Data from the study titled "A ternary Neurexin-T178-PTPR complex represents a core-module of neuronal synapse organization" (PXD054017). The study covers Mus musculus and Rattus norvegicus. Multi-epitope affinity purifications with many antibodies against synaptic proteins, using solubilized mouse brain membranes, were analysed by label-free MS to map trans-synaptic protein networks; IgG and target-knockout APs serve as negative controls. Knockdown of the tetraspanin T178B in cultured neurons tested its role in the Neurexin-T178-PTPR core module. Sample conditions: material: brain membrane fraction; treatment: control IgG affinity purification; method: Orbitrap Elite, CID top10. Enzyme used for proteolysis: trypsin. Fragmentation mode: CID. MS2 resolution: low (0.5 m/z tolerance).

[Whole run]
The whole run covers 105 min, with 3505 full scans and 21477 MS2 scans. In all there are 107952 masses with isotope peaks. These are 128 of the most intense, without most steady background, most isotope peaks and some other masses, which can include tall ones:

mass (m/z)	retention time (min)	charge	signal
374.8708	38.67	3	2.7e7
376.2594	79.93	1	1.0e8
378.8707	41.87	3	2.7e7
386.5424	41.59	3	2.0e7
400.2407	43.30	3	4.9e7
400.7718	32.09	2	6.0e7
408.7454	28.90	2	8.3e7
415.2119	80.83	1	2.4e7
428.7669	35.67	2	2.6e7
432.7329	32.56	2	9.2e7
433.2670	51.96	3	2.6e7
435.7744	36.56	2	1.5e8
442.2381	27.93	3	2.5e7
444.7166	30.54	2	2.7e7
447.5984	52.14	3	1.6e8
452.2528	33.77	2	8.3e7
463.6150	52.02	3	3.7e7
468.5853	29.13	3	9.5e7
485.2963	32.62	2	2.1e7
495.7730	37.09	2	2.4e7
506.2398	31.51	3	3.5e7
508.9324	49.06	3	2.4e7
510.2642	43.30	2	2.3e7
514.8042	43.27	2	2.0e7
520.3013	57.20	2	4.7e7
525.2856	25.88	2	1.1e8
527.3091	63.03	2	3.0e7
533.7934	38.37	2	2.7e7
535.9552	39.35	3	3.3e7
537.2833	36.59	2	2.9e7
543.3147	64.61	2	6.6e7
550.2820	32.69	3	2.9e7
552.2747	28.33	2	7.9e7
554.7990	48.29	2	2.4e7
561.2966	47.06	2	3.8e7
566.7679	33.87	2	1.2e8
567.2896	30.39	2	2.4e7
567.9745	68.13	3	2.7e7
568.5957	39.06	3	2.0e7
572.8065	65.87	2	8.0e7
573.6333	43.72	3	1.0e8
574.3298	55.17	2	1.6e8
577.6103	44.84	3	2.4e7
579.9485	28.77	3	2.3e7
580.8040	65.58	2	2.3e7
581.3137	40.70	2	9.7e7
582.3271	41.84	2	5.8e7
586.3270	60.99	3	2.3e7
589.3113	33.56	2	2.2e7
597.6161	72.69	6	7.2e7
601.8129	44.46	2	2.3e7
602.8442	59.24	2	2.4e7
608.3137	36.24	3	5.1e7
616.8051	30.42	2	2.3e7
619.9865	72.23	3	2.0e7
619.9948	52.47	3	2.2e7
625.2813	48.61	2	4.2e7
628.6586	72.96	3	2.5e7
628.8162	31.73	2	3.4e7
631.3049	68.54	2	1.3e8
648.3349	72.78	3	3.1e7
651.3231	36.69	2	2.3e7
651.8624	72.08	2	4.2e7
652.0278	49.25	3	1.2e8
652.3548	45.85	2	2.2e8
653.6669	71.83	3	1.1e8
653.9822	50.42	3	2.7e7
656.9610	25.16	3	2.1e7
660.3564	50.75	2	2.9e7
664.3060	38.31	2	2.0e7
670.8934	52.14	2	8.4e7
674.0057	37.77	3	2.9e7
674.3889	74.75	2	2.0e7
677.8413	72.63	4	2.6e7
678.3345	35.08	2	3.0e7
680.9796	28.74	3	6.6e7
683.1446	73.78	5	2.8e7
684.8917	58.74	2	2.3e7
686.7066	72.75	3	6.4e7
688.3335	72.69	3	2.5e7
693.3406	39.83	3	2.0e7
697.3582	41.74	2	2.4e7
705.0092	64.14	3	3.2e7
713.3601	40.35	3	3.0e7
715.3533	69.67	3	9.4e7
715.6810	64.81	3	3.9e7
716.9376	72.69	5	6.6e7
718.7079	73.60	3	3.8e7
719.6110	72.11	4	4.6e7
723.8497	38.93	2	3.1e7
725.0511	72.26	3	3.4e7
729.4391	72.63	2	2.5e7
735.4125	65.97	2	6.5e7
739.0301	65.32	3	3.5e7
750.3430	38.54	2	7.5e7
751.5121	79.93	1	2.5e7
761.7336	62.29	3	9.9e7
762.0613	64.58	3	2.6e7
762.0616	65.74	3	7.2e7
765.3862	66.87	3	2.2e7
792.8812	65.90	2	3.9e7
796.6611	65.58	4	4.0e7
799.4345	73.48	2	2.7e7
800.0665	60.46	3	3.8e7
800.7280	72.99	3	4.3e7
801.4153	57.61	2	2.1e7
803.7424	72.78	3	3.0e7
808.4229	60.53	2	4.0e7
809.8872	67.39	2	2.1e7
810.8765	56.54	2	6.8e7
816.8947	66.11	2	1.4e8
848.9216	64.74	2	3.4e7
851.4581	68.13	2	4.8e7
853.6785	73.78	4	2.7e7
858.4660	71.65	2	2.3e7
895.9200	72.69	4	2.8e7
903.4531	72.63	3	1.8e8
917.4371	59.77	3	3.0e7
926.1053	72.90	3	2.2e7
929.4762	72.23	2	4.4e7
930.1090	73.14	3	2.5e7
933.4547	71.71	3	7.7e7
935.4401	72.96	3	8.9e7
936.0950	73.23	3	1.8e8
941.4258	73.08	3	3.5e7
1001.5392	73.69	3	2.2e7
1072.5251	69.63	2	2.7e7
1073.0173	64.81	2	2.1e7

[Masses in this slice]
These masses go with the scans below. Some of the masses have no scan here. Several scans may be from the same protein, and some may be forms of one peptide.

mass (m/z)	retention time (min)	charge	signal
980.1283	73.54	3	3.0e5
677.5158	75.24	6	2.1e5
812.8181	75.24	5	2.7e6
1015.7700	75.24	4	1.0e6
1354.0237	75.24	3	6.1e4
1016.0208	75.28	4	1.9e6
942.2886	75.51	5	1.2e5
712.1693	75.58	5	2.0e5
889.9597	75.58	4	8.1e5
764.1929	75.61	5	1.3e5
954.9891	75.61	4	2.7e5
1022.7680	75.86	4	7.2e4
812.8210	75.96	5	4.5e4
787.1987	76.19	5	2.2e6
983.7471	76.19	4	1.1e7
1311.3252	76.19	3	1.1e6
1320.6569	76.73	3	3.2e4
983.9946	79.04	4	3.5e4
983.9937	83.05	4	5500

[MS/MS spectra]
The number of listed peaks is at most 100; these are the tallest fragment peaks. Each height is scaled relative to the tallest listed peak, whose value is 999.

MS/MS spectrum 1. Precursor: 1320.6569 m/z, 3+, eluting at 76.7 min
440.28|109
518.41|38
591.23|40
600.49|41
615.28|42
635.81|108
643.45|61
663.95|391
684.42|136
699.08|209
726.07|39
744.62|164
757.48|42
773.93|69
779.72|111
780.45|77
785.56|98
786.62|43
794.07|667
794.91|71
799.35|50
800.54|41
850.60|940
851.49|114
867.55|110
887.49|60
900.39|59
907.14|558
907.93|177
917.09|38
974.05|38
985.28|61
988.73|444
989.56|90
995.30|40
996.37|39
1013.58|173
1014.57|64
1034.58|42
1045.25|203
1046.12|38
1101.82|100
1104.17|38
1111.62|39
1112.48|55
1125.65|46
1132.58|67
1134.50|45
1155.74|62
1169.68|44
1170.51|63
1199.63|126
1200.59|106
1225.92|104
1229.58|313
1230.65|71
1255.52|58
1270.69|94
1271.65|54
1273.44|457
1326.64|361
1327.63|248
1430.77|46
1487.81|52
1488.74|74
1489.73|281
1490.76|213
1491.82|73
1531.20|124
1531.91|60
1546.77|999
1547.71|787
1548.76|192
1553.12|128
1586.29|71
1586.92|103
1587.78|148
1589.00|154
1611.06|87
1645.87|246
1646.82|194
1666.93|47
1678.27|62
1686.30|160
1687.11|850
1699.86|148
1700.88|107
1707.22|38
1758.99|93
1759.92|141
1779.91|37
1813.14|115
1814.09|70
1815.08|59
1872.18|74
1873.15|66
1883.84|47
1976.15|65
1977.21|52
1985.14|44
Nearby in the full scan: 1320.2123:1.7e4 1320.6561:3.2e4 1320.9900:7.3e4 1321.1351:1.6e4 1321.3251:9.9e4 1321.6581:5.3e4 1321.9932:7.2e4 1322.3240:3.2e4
First choice: [+27.9949]-DPYGKPVDLWAC[+57.0215]GVILYILLVGYPPFWDEDQHR
Confidence in the match: about even, 60%
Other candidates: something else [about even, 40%]
Source protein: Calcium/calmodulin-dependent protein kinase type II subunit alpha (Camk2a, P11798, Mus musculus), if the peptide is right
Fragment matches: 1546.77 y12, 850.60 b15²⁺, 1547.71 y12+i, 794.07 b14²⁺, 907.14 b16²⁺, 1273.44 y32³⁺, 988.73 b17²⁺, 663.95 y10²⁺, 1326.64 y10, 1229.58 y9, 1489.73 y11, 1327.63 y10+i, 1645.87 y13, 1490.76 y11+i, 1045.25 b18²⁺, 1646.82 y13+i, 1013.58 b9, 744.62 b13²⁺, 1686.30 y28²⁺, 1699.86 b15, 684.42 y5, 1199.63 b10, 1531.20 y25²⁺, 440.28 y3, 635.81 b11²⁺, 1700.88 b15+i, 1200.59 b10+i, 1586.92 b14, 1101.82 b19²⁺, 785.56 b7, 1270.69 b11, 1758.99 y14, 1230.65 y9+i, 773.93 y12²⁺, 1132.58 y8, 1976.15 b17, 1014.57 b9+i, 900.39 b8, 1271.65 b11+i, 1487.81 b13, 1977.21 b17+i, 799.35 y6, 1430.77 b12, 1985.14 y16, 786.62 b7+i, 757.48 a7, 600.49 b10²⁺

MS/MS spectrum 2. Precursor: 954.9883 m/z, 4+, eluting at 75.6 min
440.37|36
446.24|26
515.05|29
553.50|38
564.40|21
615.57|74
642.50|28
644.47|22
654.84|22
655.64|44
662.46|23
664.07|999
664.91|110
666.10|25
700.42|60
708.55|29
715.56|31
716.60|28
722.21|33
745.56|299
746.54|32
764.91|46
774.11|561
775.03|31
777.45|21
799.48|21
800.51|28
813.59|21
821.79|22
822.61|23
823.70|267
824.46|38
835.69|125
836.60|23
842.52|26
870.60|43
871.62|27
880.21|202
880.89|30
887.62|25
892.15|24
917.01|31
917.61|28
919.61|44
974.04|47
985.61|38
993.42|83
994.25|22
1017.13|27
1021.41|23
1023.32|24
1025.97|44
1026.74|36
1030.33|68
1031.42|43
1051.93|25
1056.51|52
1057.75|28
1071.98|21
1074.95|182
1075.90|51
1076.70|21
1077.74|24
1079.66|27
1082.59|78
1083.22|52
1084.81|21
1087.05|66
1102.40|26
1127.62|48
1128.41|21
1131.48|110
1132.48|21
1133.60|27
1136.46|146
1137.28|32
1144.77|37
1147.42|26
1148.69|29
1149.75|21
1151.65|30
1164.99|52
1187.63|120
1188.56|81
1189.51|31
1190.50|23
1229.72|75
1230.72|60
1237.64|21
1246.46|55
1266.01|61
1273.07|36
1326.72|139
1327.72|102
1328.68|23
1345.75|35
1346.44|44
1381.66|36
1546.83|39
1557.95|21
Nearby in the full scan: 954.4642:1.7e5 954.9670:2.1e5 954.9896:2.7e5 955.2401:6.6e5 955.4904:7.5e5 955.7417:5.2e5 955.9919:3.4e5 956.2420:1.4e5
First choice: PYGKPVDLWAC[+57.0215]GVILYILLVGYPPFWDEDQHR
Confidence in the match: almost certain, 99%
Source protein: Calcium/calmodulin-dependent protein kinase type II subunit alpha (Camk2a, P11798, Mus musculus)
Fragment matches: 664.07 y10²⁺, 774.11 y12²⁺, 745.56 y11²⁺, 823.70 y13²⁺, 880.21 y14²⁺, 1074.95 y17²⁺, 1136.46 b20²⁺, 1326.72 y10 or b12-H2O, 835.69 b15²⁺, 1187.63 y19²⁺, 1131.48 y18²⁺, 993.42 y16²⁺, 1056.51 b9, 1127.62 b10, 870.60 b8, 440.37 y3, 642.50 b6, 871.62 b8+i, 446.24 b4, 799.48 y6

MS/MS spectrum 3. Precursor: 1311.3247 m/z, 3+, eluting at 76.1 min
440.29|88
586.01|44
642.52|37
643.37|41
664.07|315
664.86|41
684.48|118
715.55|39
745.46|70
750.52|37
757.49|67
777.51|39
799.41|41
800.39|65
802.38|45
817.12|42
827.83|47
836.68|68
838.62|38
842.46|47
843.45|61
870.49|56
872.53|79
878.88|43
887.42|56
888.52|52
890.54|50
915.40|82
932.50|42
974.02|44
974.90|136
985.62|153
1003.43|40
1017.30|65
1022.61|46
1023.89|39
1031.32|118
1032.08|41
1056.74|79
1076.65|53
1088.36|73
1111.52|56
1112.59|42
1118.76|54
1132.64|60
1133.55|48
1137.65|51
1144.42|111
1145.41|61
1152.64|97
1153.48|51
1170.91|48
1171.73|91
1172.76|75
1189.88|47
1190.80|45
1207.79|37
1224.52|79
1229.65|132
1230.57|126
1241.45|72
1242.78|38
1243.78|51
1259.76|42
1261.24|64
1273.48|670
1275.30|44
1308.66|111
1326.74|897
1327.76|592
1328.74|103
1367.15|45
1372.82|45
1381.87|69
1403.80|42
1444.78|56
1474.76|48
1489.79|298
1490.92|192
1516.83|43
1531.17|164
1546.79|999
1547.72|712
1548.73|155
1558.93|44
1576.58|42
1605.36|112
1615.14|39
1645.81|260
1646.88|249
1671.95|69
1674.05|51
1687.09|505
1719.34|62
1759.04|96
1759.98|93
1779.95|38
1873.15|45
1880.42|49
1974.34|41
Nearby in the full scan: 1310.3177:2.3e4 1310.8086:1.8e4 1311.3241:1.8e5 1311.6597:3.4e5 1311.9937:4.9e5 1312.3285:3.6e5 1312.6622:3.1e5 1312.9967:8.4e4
Against scan 2, this peptide measures about 115.03 Da heavier. Shared peaks include that scan's y3, y6, y10²⁺ and y11²⁺. Moved by the same mass: scan 2's b6 to 757.49 (b7 here), b9 to 1171.73 (b10 here), b10 to 1242.78 (b11 here).
First choice: DPYGKPVDLWAC[+57.0215]GVILYILLVGYPPFWDEDQHR
Confidence in the match: almost certain, 99%
Source protein: Calcium/calmodulin-dependent protein kinase type II subunit alpha (Camk2a, P11798, Mus musculus)
Fragment matches: 1546.79 y12, 1326.74 y10, 1547.72 y12+i, 1327.76 y10+i, 664.07 y10²⁺, 1489.79 y11, 1645.81 y13, 1646.88 y13+i, 1490.92 y11+i, 1531.17 y25²⁺, 985.62 b9 or y7, 974.90 b17²⁺, 1229.65 y9, 1230.57 y9+i, 1031.32 b18²⁺, 684.48 y5, 1144.42 b20²⁺, 1308.66 y10-H2O, 1759.04 y14, 1759.98 y14+i, 1171.73 b10, 440.29 y3, 915.40 y23-H2O³⁺, 872.53 b8, 1172.76 b10+i, 745.46 y11²⁺, 1671.95 b15, 836.68 b15²⁺, 757.49 b7, 1132.64 y8, 1133.55 y8+i, 799.41 y6, 1242.78 b11

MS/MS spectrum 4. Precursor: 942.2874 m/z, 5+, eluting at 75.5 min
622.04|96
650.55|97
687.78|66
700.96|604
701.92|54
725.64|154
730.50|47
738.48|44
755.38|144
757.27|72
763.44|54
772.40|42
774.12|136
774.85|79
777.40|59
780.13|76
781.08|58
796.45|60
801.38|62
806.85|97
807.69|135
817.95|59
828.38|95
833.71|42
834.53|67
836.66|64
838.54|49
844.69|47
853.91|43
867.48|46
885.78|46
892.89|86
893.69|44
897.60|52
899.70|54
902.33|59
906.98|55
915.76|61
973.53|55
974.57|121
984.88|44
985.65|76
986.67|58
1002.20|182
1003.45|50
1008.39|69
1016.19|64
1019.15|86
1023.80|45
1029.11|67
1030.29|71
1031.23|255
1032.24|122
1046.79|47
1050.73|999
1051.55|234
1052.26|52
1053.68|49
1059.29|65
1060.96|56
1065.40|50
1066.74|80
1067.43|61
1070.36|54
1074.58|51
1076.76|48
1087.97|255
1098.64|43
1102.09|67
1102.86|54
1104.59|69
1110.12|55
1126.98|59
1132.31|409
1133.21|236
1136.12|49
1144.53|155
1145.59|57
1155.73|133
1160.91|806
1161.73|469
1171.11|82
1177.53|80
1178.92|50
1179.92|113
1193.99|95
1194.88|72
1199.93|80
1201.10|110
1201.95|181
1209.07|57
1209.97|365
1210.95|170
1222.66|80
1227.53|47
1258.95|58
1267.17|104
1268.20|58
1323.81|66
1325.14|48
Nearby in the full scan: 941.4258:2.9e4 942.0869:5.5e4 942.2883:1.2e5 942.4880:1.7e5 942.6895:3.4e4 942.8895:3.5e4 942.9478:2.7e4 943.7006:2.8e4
First choice: DPYGKPVDLWAC[+57.0215]GVILYILLVGYPPFWDEDQHRLYQQIK at M+2
Confidence in the match: more likely than not, 75%
Other candidates: DPYGKPVDLWAC[+57.0215]GVILYILLVGYPPFWDEDQ[+0.9840]HRLYQQIK at M+1 [less likely, 5%]; something else [less likely, 20%]
The extra dalton could be deamidation or an isotope peak.
Source protein: Calcium/calmodulin-dependent protein kinase type II subunit alpha (Camk2a, P11798, Mus musculus), if the peptide is right
Fragment matches, assuming the first: 1050.73 y16²⁺, 1160.91 y18²⁺, 1132.31 y17²⁺, 1209.97 y19²⁺, 1087.97 b19²⁺, 1031.23 b18²⁺, 1002.20 y15²⁺, 1144.53 b20²⁺, 974.57 b17²⁺ or y23³⁺, 622.04 b11²⁺, 1193.99 b21²⁺, 892.89 b16²⁺, 1222.66 b22²⁺

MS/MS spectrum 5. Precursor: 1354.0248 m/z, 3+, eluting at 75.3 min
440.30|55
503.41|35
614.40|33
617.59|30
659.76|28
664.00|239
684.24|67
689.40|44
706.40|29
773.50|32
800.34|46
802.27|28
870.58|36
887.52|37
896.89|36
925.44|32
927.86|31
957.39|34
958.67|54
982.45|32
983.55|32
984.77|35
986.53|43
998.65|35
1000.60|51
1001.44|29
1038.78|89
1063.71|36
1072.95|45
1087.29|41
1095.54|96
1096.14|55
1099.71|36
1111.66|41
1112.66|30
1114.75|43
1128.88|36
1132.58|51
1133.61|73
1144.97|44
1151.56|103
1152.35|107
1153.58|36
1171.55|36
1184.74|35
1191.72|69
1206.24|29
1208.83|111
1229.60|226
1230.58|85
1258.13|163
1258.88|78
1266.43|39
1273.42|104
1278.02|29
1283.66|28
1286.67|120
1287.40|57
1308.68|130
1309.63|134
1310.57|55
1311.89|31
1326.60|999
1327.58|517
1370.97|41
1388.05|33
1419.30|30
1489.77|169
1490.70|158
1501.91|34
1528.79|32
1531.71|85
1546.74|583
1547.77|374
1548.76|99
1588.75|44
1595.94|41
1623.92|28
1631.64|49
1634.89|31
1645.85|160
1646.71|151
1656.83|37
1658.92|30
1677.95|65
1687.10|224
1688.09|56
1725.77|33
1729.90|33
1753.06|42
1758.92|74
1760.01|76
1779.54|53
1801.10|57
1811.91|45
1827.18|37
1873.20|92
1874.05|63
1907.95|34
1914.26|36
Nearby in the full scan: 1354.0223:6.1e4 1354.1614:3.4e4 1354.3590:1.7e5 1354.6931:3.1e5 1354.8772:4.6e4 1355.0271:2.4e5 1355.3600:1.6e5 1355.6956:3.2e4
Compared with scan 3, the neutral mass is about 128.10 Da heavier. Recurring here: scan 3's y8, y9, y10, y10²⁺, y11, y12, y13 and y14. Shifted by that mass, divided by the ion's charge: that scan's b8 to 1000.60 (b9 here), b17²⁺ to 1038.78 (b18²⁺ here).
First choice: KDPYGKPVDLWAC[+57.0215]GVILYILLVGYPPFWDEDQHR
Confidence in the match: almost certain, 99%
Source protein: Calcium/calmodulin-dependent protein kinase type II subunit alpha (Camk2a, P11798, Mus musculus)
Fragment matches: 1326.60 y10, 1546.74 y12, 1327.58 y10+i, 1547.77 y12+i, 664.00 y10²⁺, 1229.60 y9, 1489.77 y11, 1258.13 b22²⁺, 1645.85 y13, 1490.70 y11+i, 1646.71 y13+i, 1309.63 y10-NH3, 1308.68 y10-H2O, 1286.67 b23²⁺, 1273.42 y32³⁺, 1151.56 b20²⁺, 1095.54 b19²⁺ or b10-H2O, 1038.78 b18²⁺, 1230.58 y9+i, 1760.01 y14+i, 1758.92 y14, 440.30 y3, 1310.57 y10-NH3+i, 1000.60 b9, 1132.58 y8, 689.40 b6, 1528.79 y12-H2O, 1658.92 a15, 1001.44 b9+i

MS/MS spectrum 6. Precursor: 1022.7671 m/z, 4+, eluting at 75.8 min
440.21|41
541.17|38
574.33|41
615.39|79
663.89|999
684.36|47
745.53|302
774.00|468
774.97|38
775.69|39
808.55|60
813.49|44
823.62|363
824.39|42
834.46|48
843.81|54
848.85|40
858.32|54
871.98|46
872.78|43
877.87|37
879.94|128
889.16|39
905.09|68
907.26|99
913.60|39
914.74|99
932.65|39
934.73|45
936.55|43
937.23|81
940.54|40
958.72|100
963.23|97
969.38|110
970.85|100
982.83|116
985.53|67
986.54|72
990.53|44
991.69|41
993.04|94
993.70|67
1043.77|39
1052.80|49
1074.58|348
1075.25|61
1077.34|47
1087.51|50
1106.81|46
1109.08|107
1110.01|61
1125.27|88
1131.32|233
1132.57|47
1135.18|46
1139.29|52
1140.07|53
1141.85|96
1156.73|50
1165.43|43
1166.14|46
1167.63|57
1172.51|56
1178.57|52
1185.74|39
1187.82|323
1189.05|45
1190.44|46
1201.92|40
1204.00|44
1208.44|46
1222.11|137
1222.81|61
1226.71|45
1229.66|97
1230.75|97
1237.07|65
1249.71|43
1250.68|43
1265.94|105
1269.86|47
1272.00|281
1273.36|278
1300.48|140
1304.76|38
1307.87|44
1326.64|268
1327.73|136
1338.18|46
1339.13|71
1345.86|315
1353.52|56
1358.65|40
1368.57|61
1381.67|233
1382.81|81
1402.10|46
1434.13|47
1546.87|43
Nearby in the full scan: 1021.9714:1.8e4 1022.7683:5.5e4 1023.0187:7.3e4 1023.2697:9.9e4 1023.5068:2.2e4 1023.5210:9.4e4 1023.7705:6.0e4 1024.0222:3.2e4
First choice: [+27.9949]-KDPYGKPVDLWAC[+57.0215]GVILYILLVGYPPFWDEDQHR
Confidence in the match: about even, 40%
Other candidates: K[+27.9949]DPYGKPVDLWAC[+57.0215]GVILYILLVGYPPFWDEDQHR [less likely, 20%]; KDPYGK[+27.9949]PVDLWAC[+57.0215]GVILYILLVGYPPFWDEDQHR [less likely, 15%]; something else [less likely, 25%]
Positional isomers that this scan does not fully resolve.
Source protein: Calcium/calmodulin-dependent protein kinase type II subunit alpha (Camk2a, P11798, Mus musculus), if the peptide is right
Fragment matches, assuming the first: 663.89 y10²⁺, 774.00 y12²⁺, 823.62 y13²⁺, 1074.58 y17²⁺, 1187.82 y19²⁺, 1345.86 y22²⁺, 745.53 y11²⁺, 1272.00 b22²⁺, 1273.36 y32³⁺, 1326.64 y10, 1131.32 y18²⁺, 1300.48 b23²⁺, 1222.11 b21²⁺, 879.94 y14²⁺, 1109.08 b19²⁺, 1265.94 y21²⁺, 970.85 b17²⁺, 914.74 b16²⁺, 1229.66 y9, 1141.85 b10, 993.04 y16²⁺, 985.53 y7, 1132.57 y8, 684.36 y5, 1546.87 y12, 440.21 y3, 913.60 b8

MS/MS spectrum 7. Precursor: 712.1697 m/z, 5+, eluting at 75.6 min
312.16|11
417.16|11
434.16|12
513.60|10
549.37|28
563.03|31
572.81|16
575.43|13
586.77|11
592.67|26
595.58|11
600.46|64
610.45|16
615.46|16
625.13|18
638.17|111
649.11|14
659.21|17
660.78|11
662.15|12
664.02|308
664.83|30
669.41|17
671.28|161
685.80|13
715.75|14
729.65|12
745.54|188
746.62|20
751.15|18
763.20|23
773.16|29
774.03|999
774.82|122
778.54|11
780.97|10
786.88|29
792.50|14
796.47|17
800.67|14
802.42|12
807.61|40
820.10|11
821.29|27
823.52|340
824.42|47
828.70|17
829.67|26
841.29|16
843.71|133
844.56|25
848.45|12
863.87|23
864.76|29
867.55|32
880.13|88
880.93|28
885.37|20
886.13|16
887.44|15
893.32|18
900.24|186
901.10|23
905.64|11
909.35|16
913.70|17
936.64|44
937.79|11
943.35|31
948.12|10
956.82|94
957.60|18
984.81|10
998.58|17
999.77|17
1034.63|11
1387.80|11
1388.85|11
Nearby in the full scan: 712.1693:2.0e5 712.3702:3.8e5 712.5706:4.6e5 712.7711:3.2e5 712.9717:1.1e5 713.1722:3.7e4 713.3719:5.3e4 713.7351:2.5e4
Relative to scan 2, the neutral mass is about 260.11 Da lighter. The two peak together, so the shorter may have broken off the longer in the ion source. The peaks in common include that scan's y10²⁺, y11²⁺, y12²⁺, y13²⁺ and y14²⁺. Shifted by that mass: scan 2's b10 to 867.55 (b8 here).
First choice: GKPVDLWAC[+57.0215]GVILYILLVGYPPFWDEDQHR
Confidence in the match: highly likely, 90%
Source protein: Calcium/calmodulin-dependent protein kinase type II subunit alpha (Camk2a, P11798, Mus musculus)
Fragment matches: 774.03 y12²⁺, 823.52 y13²⁺, 664.02 y10²⁺, 745.54 y11²⁺, 900.24 b16²⁺, 843.71 b15²⁺, 956.82 b17²⁺, 880.13 y14²⁺, 936.64 y15²⁺, 867.55 b8, 786.88 b14²⁺

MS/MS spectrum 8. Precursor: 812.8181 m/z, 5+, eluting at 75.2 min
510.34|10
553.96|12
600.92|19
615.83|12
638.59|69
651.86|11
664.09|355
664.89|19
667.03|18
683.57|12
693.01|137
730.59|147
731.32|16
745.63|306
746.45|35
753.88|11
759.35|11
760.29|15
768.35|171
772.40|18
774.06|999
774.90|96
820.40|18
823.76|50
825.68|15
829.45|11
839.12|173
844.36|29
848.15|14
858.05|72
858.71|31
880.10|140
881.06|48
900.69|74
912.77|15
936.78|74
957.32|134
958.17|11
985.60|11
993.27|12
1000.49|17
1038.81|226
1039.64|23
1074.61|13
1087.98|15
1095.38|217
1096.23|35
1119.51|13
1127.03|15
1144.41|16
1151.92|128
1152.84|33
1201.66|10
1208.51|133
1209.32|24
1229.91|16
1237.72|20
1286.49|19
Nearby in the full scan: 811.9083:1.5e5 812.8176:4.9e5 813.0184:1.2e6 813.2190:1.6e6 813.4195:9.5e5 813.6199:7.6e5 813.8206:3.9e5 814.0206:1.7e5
The same neutral mass as scan 5, at another charge and at about the same time. The peaks in common include that scan's b18²⁺, b20²⁺ and y10²⁺.
First choice: KDPYGKPVDLWAC[+57.0215]GVILYILLVGYPPFWDEDQHR
Confidence in the match: highly likely, 90%
Source protein: Calcium/calmodulin-dependent protein kinase type II subunit alpha (Camk2a, P11798, Mus musculus)
Fragment matches: 774.06 y12²⁺, 664.09 y10²⁺, 745.63 y11²⁺, 1038.81 b18²⁺, 1095.38 b19²⁺, 839.12 b22³⁺, 768.35 b7-H2O or b20³⁺, 730.59 b19³⁺, 880.10 y14²⁺, 693.01 b18³⁺, 957.32 b17²⁺, 1208.51 b21²⁺, 1151.92 b20²⁺, 936.78 y15²⁺, 900.69 b16²⁺, 858.05 b23³⁺, 638.59 b17³⁺

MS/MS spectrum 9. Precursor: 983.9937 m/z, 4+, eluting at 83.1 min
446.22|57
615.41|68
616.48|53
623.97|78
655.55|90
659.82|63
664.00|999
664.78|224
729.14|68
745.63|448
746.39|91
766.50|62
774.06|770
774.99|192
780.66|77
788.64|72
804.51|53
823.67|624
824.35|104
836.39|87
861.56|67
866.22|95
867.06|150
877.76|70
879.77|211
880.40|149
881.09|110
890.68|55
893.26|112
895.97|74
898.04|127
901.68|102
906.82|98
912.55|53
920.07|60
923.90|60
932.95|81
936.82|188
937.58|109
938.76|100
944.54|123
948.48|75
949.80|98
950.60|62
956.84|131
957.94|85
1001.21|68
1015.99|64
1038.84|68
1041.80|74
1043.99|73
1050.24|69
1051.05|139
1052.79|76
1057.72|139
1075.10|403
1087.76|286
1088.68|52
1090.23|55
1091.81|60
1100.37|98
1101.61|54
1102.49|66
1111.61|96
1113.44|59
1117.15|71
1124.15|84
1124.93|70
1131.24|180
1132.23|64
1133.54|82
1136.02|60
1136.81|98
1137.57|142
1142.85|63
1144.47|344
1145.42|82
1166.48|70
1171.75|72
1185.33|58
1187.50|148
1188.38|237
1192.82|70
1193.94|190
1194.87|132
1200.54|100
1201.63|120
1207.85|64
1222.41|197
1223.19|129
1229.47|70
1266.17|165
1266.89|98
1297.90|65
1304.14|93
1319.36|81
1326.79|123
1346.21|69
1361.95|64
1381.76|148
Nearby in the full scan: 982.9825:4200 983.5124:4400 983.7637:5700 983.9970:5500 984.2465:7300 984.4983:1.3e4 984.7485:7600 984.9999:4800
First choice: not identified

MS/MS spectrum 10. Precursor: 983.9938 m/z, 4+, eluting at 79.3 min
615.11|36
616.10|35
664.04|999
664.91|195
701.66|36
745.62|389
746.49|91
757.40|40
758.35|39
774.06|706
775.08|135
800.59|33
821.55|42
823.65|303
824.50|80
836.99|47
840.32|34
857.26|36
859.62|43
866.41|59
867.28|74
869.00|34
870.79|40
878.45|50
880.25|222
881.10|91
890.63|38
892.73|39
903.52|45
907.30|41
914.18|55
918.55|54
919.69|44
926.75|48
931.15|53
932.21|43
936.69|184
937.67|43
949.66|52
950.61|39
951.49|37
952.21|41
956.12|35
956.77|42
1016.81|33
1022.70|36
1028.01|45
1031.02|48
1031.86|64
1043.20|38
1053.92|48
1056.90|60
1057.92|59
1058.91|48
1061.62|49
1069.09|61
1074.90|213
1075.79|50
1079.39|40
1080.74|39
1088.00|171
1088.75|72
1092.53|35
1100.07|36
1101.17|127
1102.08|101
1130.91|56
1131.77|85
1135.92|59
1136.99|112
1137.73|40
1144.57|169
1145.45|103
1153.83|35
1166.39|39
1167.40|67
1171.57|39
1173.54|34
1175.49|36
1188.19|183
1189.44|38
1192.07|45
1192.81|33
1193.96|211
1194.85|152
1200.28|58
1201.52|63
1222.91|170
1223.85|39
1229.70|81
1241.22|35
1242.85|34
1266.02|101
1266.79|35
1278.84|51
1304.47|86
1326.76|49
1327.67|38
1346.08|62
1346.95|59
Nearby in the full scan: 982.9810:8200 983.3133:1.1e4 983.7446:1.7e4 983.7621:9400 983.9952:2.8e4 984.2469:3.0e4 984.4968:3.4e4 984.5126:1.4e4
First choice: no confident match

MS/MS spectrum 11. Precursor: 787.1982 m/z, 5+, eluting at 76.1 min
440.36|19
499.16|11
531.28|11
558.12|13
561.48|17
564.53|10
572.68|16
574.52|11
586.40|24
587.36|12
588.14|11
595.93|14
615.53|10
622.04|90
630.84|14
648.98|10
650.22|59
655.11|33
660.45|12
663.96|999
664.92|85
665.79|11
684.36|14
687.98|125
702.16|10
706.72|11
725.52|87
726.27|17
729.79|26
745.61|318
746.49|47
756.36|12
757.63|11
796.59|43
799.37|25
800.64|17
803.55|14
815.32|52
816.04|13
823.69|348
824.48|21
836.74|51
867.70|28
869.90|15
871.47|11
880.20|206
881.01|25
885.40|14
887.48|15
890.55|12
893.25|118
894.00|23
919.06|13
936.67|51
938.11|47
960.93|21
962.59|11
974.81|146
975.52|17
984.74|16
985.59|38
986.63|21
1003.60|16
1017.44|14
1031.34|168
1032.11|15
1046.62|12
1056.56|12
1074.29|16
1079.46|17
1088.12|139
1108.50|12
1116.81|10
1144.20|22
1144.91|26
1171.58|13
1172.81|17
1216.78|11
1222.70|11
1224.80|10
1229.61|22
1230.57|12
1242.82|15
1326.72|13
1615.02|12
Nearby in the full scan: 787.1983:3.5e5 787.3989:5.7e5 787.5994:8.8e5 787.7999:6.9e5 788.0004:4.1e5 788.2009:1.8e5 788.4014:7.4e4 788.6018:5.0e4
Same neutral mass as scan 3, in a different charge state and at about the same time. The peaks in common include scan 3's b15²⁺, b17²⁺, b18²⁺, b20²⁺, y6, y9, y10²⁺ and y11²⁺.
First choice: DPYGKPVDLWAC[+57.0215]GVILYILLVGYPPFWDEDQHR
Confidence in the match: almost certain, 99%
Source protein: Calcium/calmodulin-dependent protein kinase type II subunit alpha (Camk2a, P11798, Mus musculus)
Fragment matches: 663.96 y10²⁺, 823.69 y13²⁺, 745.61 y11²⁺, 880.20 y14²⁺, 1031.34 b18²⁺, 974.81 b17²⁺, 893.25 b16²⁺, 622.04 b11²⁺, 836.74 b15²⁺, 936.67 y15²⁺, 799.37 y6, 586.40 b10²⁺, 1229.61 y9, 1144.20 b20²⁺, 1230.57 y9+i

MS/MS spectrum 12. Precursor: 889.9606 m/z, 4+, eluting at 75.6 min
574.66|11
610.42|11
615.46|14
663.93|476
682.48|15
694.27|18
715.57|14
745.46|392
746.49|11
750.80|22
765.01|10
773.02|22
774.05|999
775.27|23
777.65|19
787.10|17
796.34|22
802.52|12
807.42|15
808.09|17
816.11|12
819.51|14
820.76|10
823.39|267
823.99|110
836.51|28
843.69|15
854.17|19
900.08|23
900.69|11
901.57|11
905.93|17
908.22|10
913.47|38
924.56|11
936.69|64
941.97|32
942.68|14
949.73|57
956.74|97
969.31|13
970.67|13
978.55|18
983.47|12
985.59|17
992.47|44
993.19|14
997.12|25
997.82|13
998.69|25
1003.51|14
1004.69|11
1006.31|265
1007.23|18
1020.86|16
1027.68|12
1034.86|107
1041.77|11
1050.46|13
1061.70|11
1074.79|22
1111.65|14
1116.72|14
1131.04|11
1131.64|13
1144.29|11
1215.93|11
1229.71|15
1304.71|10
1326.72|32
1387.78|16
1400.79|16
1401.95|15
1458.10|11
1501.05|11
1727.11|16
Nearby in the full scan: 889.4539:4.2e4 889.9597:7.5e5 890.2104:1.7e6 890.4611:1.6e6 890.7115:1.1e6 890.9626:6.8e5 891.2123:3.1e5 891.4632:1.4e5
Same neutral mass as scan 7, in a different charge state and at about the same time. The peaks in common include that scan's b16²⁺, b17²⁺, y10²⁺, y11²⁺, y12²⁺, y13²⁺ and y15²⁺.
First choice: GKPVDLWAC[+57.0215]GVILYILLVGYPPFWDEDQHR
Confidence in the match: almost certain, 99%
Source protein: Calcium/calmodulin-dependent protein kinase type II subunit alpha (Camk2a, P11798, Mus musculus)
Fragment matches: 774.05 y12²⁺, 663.93 y10²⁺, 745.46 y11²⁺, 823.39 y13²⁺, 1006.31 b18²⁺, 1034.86 b19²⁺, 956.74 b17²⁺, 936.69 y15²⁺, 1326.72 y10, 997.12 b18-H2O²⁺, 900.08 b16²⁺, 796.34 b7, 1074.79 y17²⁺

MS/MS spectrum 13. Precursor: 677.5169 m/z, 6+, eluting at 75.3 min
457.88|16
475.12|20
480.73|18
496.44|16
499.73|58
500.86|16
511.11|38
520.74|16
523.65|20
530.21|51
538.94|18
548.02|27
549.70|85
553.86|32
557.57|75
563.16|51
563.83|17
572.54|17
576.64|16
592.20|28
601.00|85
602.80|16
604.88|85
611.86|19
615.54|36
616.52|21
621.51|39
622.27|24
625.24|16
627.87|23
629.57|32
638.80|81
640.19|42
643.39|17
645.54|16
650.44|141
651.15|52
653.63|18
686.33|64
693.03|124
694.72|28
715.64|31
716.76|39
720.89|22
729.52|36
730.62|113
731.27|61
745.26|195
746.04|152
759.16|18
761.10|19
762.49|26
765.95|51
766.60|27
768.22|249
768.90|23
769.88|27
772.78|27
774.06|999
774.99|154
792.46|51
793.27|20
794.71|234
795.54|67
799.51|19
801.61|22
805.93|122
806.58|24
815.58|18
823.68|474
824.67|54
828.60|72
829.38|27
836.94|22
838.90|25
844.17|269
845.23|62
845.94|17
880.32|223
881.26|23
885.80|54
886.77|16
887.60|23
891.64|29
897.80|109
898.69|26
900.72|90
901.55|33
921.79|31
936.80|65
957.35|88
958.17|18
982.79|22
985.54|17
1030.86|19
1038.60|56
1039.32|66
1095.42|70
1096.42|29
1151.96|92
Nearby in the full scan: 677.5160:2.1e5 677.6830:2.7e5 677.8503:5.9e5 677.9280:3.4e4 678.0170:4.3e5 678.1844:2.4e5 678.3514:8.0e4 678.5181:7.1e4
The same neutral mass as scan 8, at another charge and at about the same time. Shared peaks include scan 8's b16²⁺, b17²⁺, b18³⁺, b19³⁺, b20²⁺, y11²⁺ and y12²⁺.
First choice: KDPYGKPVDLWAC[+57.0215]GVILYILLVGYPPFWDEDQHR
Confidence in the match: almost certain, 98%
Source protein: Calcium/calmodulin-dependent protein kinase type II subunit alpha (Camk2a, P11798, Mus musculus)
Fragment matches: 774.06 y12²⁺, 823.68 y13²⁺, 844.17 b15²⁺ or y21³⁺, 768.22 b20³⁺ or b7-H2O, 794.71 b14²⁺, 745.26 y11²⁺, 650.44 b11²⁺, 693.03 b18³⁺, 805.93 b21³⁺, 730.62 b19³⁺, 897.80 y22³⁺, 1151.96 b20²⁺, 900.72 b16²⁺, 957.35 b17²⁺

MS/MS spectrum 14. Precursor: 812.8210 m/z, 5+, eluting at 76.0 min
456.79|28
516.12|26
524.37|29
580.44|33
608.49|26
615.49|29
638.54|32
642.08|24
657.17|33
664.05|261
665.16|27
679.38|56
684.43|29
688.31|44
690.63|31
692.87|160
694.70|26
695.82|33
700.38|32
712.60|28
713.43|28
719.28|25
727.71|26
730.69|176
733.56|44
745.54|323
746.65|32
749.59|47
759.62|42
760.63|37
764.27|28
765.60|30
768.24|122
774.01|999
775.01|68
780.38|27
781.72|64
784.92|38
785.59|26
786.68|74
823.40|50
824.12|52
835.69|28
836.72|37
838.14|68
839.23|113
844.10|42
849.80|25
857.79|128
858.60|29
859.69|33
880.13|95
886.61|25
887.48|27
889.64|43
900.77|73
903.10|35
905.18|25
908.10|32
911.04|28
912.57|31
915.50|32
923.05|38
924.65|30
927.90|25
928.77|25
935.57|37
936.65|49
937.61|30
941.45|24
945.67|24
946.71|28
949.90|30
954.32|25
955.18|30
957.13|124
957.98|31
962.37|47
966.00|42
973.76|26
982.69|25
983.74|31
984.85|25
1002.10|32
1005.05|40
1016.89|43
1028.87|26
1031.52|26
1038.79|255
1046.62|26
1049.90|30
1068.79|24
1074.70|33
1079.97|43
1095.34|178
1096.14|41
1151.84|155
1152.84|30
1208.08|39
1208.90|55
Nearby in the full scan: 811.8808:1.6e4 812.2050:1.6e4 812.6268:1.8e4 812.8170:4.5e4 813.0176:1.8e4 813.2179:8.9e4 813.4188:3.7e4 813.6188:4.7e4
The same neutral mass as scan 13, at another charge. Recurring here: scan 13's b17²⁺, b18³⁺, b19³⁺, b20²⁺, y11²⁺ and y12²⁺.
First choice: KDPYGKPVDLWAC[+57.0215]GVILYILLVGYPPFWDEDQHR
Confidence in the match: highly likely, 90%
Source protein: Calcium/calmodulin-dependent protein kinase type II subunit alpha (Camk2a, P11798, Mus musculus)
Fragment matches: 774.01 y12²⁺, 745.54 y11²⁺, 664.05 y10²⁺, 1038.79 b18²⁺, 1095.34 b19²⁺, 730.69 b19³⁺, 692.87 b18³⁺, 1151.84 b20²⁺, 957.13 b17²⁺, 768.24 b20³⁺ or b7-H2O, 839.23 b22³⁺, 880.13 y14²⁺

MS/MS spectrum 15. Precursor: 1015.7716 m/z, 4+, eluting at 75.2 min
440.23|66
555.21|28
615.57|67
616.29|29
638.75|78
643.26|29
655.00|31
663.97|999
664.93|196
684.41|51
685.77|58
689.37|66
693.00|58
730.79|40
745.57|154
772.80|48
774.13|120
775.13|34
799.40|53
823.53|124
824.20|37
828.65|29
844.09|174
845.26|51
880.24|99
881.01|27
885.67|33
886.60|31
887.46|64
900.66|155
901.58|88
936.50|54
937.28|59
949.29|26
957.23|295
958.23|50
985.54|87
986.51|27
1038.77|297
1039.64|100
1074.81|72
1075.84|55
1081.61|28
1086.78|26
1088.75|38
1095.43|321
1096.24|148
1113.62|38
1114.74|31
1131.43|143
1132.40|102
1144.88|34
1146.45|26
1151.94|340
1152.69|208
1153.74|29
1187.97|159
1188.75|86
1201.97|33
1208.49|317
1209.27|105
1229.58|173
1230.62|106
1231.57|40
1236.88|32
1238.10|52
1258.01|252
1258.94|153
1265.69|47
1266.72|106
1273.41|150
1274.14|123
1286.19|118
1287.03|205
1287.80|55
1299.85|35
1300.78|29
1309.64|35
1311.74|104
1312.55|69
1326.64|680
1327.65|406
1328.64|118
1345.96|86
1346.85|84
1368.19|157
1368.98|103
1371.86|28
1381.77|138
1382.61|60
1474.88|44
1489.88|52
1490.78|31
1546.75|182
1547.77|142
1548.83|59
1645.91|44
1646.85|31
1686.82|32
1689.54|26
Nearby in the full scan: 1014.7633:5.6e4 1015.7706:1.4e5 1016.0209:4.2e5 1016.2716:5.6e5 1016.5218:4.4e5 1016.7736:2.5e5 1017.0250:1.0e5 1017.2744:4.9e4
The same neutral mass as scan 13, in a different charge state and at about the same time. The peaks in common include scan 13's b16²⁺, b17²⁺, b20²⁺, y11²⁺, y12²⁺ and y13²⁺.
First choice: KDPYGKPVDLWAC[+57.0215]GVILYILLVGYPPFWDEDQHR
Confidence in the match: almost certain, 99%
Source protein: Calcium/calmodulin-dependent protein kinase type II subunit alpha (Camk2a, P11798, Mus musculus)
Fragment matches: 663.97 y10²⁺, 1326.64 y10, 1327.65 y10+i, 1151.94 b20²⁺, 1095.43 b19²⁺, 1208.49 b21²⁺, 1038.77 b18²⁺, 957.23 b17²⁺, 1258.01 b22²⁺, 1546.75 y12, 844.09 b15²⁺, 1229.58 y9, 1187.97 y19²⁺, 1368.19 b24²⁺, 900.66 b16²⁺, 745.57 y11²⁺, 1273.41 y32³⁺, 1131.43 y18²⁺, 1547.77 y12+i, 823.53 y13²⁺, 774.13 y12²⁺, 1286.19 b23²⁺, 1230.62 y9+i, 1311.74 y33³⁺, 880.24 y14²⁺, 985.54 y7, 1345.96 y22²⁺, 1074.81 y17²⁺, 689.37 b6, 440.23 y3, 799.40 y6, 1489.88 y11, 684.41 y5, 1265.69 y21²⁺, 1645.91 y13, 1113.62 b10, 1299.85 b11, 1309.64 y10-NH3, 885.67 b8, 1686.82 b15, 1490.78 y11+i, 1646.85 y13+i, 1114.74 b10+i, 1300.78 b11+i, 555.21 y4, 986.51 y7+i

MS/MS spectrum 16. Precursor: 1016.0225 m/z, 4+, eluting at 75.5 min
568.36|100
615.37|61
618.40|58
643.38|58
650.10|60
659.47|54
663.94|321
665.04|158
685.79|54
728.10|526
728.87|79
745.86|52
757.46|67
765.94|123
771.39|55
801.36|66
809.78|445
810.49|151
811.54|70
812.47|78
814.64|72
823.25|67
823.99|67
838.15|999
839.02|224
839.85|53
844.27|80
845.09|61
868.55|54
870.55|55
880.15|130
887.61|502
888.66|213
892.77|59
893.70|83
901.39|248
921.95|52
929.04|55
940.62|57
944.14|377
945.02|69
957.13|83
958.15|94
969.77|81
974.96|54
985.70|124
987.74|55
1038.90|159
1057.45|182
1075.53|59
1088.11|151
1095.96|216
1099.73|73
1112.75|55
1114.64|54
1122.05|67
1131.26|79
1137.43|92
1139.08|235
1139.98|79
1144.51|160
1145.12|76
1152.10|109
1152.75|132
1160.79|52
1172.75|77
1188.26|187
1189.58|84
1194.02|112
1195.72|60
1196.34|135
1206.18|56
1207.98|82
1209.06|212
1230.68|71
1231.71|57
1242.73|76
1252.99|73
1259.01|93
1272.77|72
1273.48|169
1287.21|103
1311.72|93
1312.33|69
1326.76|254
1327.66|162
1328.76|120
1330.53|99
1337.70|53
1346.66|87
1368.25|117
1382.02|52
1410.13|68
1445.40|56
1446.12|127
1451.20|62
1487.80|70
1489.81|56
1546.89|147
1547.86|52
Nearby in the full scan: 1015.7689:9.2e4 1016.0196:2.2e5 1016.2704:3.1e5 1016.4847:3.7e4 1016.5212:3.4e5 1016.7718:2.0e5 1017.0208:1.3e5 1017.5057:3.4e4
First choice: not identified

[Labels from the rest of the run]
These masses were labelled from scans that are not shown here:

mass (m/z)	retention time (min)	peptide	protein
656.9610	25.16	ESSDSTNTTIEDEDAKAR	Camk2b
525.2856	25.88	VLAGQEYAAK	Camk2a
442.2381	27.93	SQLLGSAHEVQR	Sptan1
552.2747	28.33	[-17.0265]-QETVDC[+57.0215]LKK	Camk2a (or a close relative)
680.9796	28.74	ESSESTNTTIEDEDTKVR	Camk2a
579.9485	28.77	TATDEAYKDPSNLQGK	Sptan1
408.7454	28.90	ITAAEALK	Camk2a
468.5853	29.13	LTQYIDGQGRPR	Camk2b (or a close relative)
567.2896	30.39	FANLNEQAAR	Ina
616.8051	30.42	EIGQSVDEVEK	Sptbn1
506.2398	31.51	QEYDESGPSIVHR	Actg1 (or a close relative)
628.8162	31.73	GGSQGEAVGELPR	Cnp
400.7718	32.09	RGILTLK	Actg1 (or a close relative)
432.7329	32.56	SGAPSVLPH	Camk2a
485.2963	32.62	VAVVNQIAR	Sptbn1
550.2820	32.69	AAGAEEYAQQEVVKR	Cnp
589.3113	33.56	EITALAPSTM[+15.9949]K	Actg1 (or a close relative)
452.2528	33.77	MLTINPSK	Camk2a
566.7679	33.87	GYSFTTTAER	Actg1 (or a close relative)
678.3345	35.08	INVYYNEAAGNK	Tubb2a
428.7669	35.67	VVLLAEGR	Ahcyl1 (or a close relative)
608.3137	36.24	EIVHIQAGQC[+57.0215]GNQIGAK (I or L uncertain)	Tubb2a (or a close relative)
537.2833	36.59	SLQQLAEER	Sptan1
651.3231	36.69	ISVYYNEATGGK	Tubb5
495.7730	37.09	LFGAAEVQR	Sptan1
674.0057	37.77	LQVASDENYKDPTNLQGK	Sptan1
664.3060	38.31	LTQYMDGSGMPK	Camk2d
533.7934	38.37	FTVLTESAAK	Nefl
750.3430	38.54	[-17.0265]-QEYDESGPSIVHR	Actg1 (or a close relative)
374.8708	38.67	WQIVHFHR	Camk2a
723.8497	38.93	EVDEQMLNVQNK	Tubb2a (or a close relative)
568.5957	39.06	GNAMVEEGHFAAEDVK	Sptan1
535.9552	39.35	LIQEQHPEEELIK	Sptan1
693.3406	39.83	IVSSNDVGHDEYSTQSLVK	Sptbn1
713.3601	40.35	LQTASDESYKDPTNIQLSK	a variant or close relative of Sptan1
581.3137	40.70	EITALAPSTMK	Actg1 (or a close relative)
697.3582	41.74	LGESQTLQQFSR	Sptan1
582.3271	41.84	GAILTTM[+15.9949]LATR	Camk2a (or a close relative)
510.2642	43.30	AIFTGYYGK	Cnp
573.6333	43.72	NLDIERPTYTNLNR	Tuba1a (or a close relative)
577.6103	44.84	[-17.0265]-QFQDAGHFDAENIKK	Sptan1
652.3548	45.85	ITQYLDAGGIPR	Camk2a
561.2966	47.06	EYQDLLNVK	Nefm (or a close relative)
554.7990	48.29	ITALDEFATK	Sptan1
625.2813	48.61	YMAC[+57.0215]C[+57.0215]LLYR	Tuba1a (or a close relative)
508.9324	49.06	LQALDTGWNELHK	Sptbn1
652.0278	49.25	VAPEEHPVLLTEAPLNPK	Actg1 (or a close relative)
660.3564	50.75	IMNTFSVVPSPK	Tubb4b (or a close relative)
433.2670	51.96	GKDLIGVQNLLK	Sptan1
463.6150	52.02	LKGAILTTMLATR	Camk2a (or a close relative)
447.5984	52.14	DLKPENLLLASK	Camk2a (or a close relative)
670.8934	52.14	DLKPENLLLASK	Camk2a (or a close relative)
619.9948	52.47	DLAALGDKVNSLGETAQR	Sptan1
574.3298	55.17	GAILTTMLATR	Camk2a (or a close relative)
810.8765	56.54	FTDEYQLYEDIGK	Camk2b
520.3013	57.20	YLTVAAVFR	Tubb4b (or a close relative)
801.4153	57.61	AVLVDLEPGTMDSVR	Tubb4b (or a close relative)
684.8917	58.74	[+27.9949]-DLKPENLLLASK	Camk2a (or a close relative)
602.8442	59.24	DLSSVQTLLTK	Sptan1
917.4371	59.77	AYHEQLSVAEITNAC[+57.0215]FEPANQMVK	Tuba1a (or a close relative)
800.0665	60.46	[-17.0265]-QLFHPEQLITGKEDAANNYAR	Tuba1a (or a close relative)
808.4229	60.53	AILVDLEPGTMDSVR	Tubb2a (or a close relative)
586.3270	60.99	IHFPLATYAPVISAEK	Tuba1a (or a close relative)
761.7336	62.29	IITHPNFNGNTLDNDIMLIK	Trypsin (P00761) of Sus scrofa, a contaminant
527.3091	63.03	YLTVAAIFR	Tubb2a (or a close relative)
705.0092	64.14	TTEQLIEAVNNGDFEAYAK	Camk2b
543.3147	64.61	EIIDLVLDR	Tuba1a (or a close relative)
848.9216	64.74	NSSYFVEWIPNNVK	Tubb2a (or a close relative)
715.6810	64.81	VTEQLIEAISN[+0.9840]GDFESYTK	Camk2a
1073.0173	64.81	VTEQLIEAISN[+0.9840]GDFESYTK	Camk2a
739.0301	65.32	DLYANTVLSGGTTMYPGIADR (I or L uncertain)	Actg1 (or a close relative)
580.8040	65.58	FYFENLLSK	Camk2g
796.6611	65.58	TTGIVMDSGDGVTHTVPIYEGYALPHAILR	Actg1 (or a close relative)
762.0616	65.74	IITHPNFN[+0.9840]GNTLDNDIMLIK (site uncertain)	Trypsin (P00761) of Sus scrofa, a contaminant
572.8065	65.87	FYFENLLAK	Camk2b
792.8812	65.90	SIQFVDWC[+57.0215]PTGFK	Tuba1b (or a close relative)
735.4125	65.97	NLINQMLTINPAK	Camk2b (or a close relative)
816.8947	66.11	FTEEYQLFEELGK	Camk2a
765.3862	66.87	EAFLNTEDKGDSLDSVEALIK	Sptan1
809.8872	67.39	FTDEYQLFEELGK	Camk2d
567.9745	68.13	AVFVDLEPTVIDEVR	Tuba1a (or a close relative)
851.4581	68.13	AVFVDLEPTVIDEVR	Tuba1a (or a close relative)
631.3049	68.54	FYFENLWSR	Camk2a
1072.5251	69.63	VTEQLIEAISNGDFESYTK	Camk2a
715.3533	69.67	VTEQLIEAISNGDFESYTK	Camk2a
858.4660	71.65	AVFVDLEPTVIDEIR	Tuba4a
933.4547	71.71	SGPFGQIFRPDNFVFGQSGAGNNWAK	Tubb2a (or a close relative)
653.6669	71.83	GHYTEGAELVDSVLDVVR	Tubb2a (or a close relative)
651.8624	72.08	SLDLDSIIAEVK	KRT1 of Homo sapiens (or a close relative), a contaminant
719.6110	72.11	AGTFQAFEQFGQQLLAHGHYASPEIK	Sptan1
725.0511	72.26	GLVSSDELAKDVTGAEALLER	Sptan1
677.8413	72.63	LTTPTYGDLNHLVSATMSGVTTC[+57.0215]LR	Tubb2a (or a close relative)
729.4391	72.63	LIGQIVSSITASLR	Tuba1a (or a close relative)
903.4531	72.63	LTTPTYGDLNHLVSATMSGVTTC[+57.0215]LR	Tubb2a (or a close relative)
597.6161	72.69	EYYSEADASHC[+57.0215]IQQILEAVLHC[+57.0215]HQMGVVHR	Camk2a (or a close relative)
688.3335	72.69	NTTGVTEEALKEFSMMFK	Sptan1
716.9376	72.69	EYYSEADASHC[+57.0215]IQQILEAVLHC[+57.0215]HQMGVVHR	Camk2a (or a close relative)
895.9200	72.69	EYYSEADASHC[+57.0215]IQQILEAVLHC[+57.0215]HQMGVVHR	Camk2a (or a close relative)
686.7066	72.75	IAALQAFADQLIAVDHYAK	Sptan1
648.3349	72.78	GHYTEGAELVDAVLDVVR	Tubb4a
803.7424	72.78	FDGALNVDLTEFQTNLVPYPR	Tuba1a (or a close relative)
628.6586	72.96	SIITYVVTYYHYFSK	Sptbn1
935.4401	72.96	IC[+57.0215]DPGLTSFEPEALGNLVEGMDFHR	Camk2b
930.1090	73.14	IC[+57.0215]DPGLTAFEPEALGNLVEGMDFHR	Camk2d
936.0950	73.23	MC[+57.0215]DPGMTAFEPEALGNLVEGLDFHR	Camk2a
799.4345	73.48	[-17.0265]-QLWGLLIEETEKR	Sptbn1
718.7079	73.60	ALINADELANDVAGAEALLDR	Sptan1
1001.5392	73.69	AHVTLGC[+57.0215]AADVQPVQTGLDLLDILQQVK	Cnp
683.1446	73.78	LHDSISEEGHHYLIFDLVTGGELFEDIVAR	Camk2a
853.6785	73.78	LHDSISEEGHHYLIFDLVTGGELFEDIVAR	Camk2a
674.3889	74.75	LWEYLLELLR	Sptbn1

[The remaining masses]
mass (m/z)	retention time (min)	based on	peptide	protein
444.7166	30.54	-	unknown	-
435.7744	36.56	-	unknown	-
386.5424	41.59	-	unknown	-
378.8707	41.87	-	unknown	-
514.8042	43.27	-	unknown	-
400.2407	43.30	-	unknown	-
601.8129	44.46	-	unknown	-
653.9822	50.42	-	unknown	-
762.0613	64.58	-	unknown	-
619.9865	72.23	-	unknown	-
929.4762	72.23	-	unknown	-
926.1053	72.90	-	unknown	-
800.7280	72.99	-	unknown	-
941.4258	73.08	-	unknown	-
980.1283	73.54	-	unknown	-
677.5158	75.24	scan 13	KDPYGKPVDLWAC[+57.0215]GVILYILLVGYPPFWDEDQHR	Camk2a
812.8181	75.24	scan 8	KDPYGKPVDLWAC[+57.0215]GVILYILLVGYPPFWDEDQHR	Camk2a
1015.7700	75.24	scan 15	KDPYGKPVDLWAC[+57.0215]GVILYILLVGYPPFWDEDQHR	Camk2a
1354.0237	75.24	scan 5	KDPYGKPVDLWAC[+57.0215]GVILYILLVGYPPFWDEDQHR	Camk2a
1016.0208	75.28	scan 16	unknown	-
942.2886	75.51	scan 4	DPYGKPVDLWAC[+57.0215]GVILYILLVGYPPFWDEDQHRLYQQIK at M+2 (uncertain)	Camk2a, if the peptide is right
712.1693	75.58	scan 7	GKPVDLWAC[+57.0215]GVILYILLVGYPPFWDEDQHR	Camk2a
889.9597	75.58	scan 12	GKPVDLWAC[+57.0215]GVILYILLVGYPPFWDEDQHR	Camk2a
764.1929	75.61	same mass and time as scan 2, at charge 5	PYGKPVDLWAC[+57.0215]GVILYILLVGYPPFWDEDQHR	Camk2a
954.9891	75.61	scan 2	PYGKPVDLWAC[+57.0215]GVILYILLVGYPPFWDEDQHR	Camk2a
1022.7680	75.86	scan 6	[+27.9949]-KDPYGKPVDLWAC[+57.0215]GVILYILLVGYPPFWDEDQHR (only a guess)	Camk2a, if the peptide is right
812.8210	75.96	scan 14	KDPYGKPVDLWAC[+57.0215]GVILYILLVGYPPFWDEDQHR	Camk2a
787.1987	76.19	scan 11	DPYGKPVDLWAC[+57.0215]GVILYILLVGYPPFWDEDQHR	Camk2a
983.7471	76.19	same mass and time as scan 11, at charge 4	DPYGKPVDLWAC[+57.0215]GVILYILLVGYPPFWDEDQHR	Camk2a
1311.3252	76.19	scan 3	DPYGKPVDLWAC[+57.0215]GVILYILLVGYPPFWDEDQHR	Camk2a
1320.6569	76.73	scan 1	[+27.9949]-DPYGKPVDLWAC[+57.0215]GVILYILLVGYPPFWDEDQHR (uncertain)	Camk2a, if the peptide is right
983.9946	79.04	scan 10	unknown	-
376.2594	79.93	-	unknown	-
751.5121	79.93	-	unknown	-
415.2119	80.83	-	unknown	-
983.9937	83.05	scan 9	unknown	-

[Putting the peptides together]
- Scans 2, 3, 5, 7, 8, 11, 12, 13, 14 and 15: 4 peptides of Calcium/calmodulin-dependent protein kinase type II subunit alpha (Camk2a, P11798, Mus musculus). These scans cover residues 187-220 of its 478 residues. Scans 1, 4 and 6 may belong here too.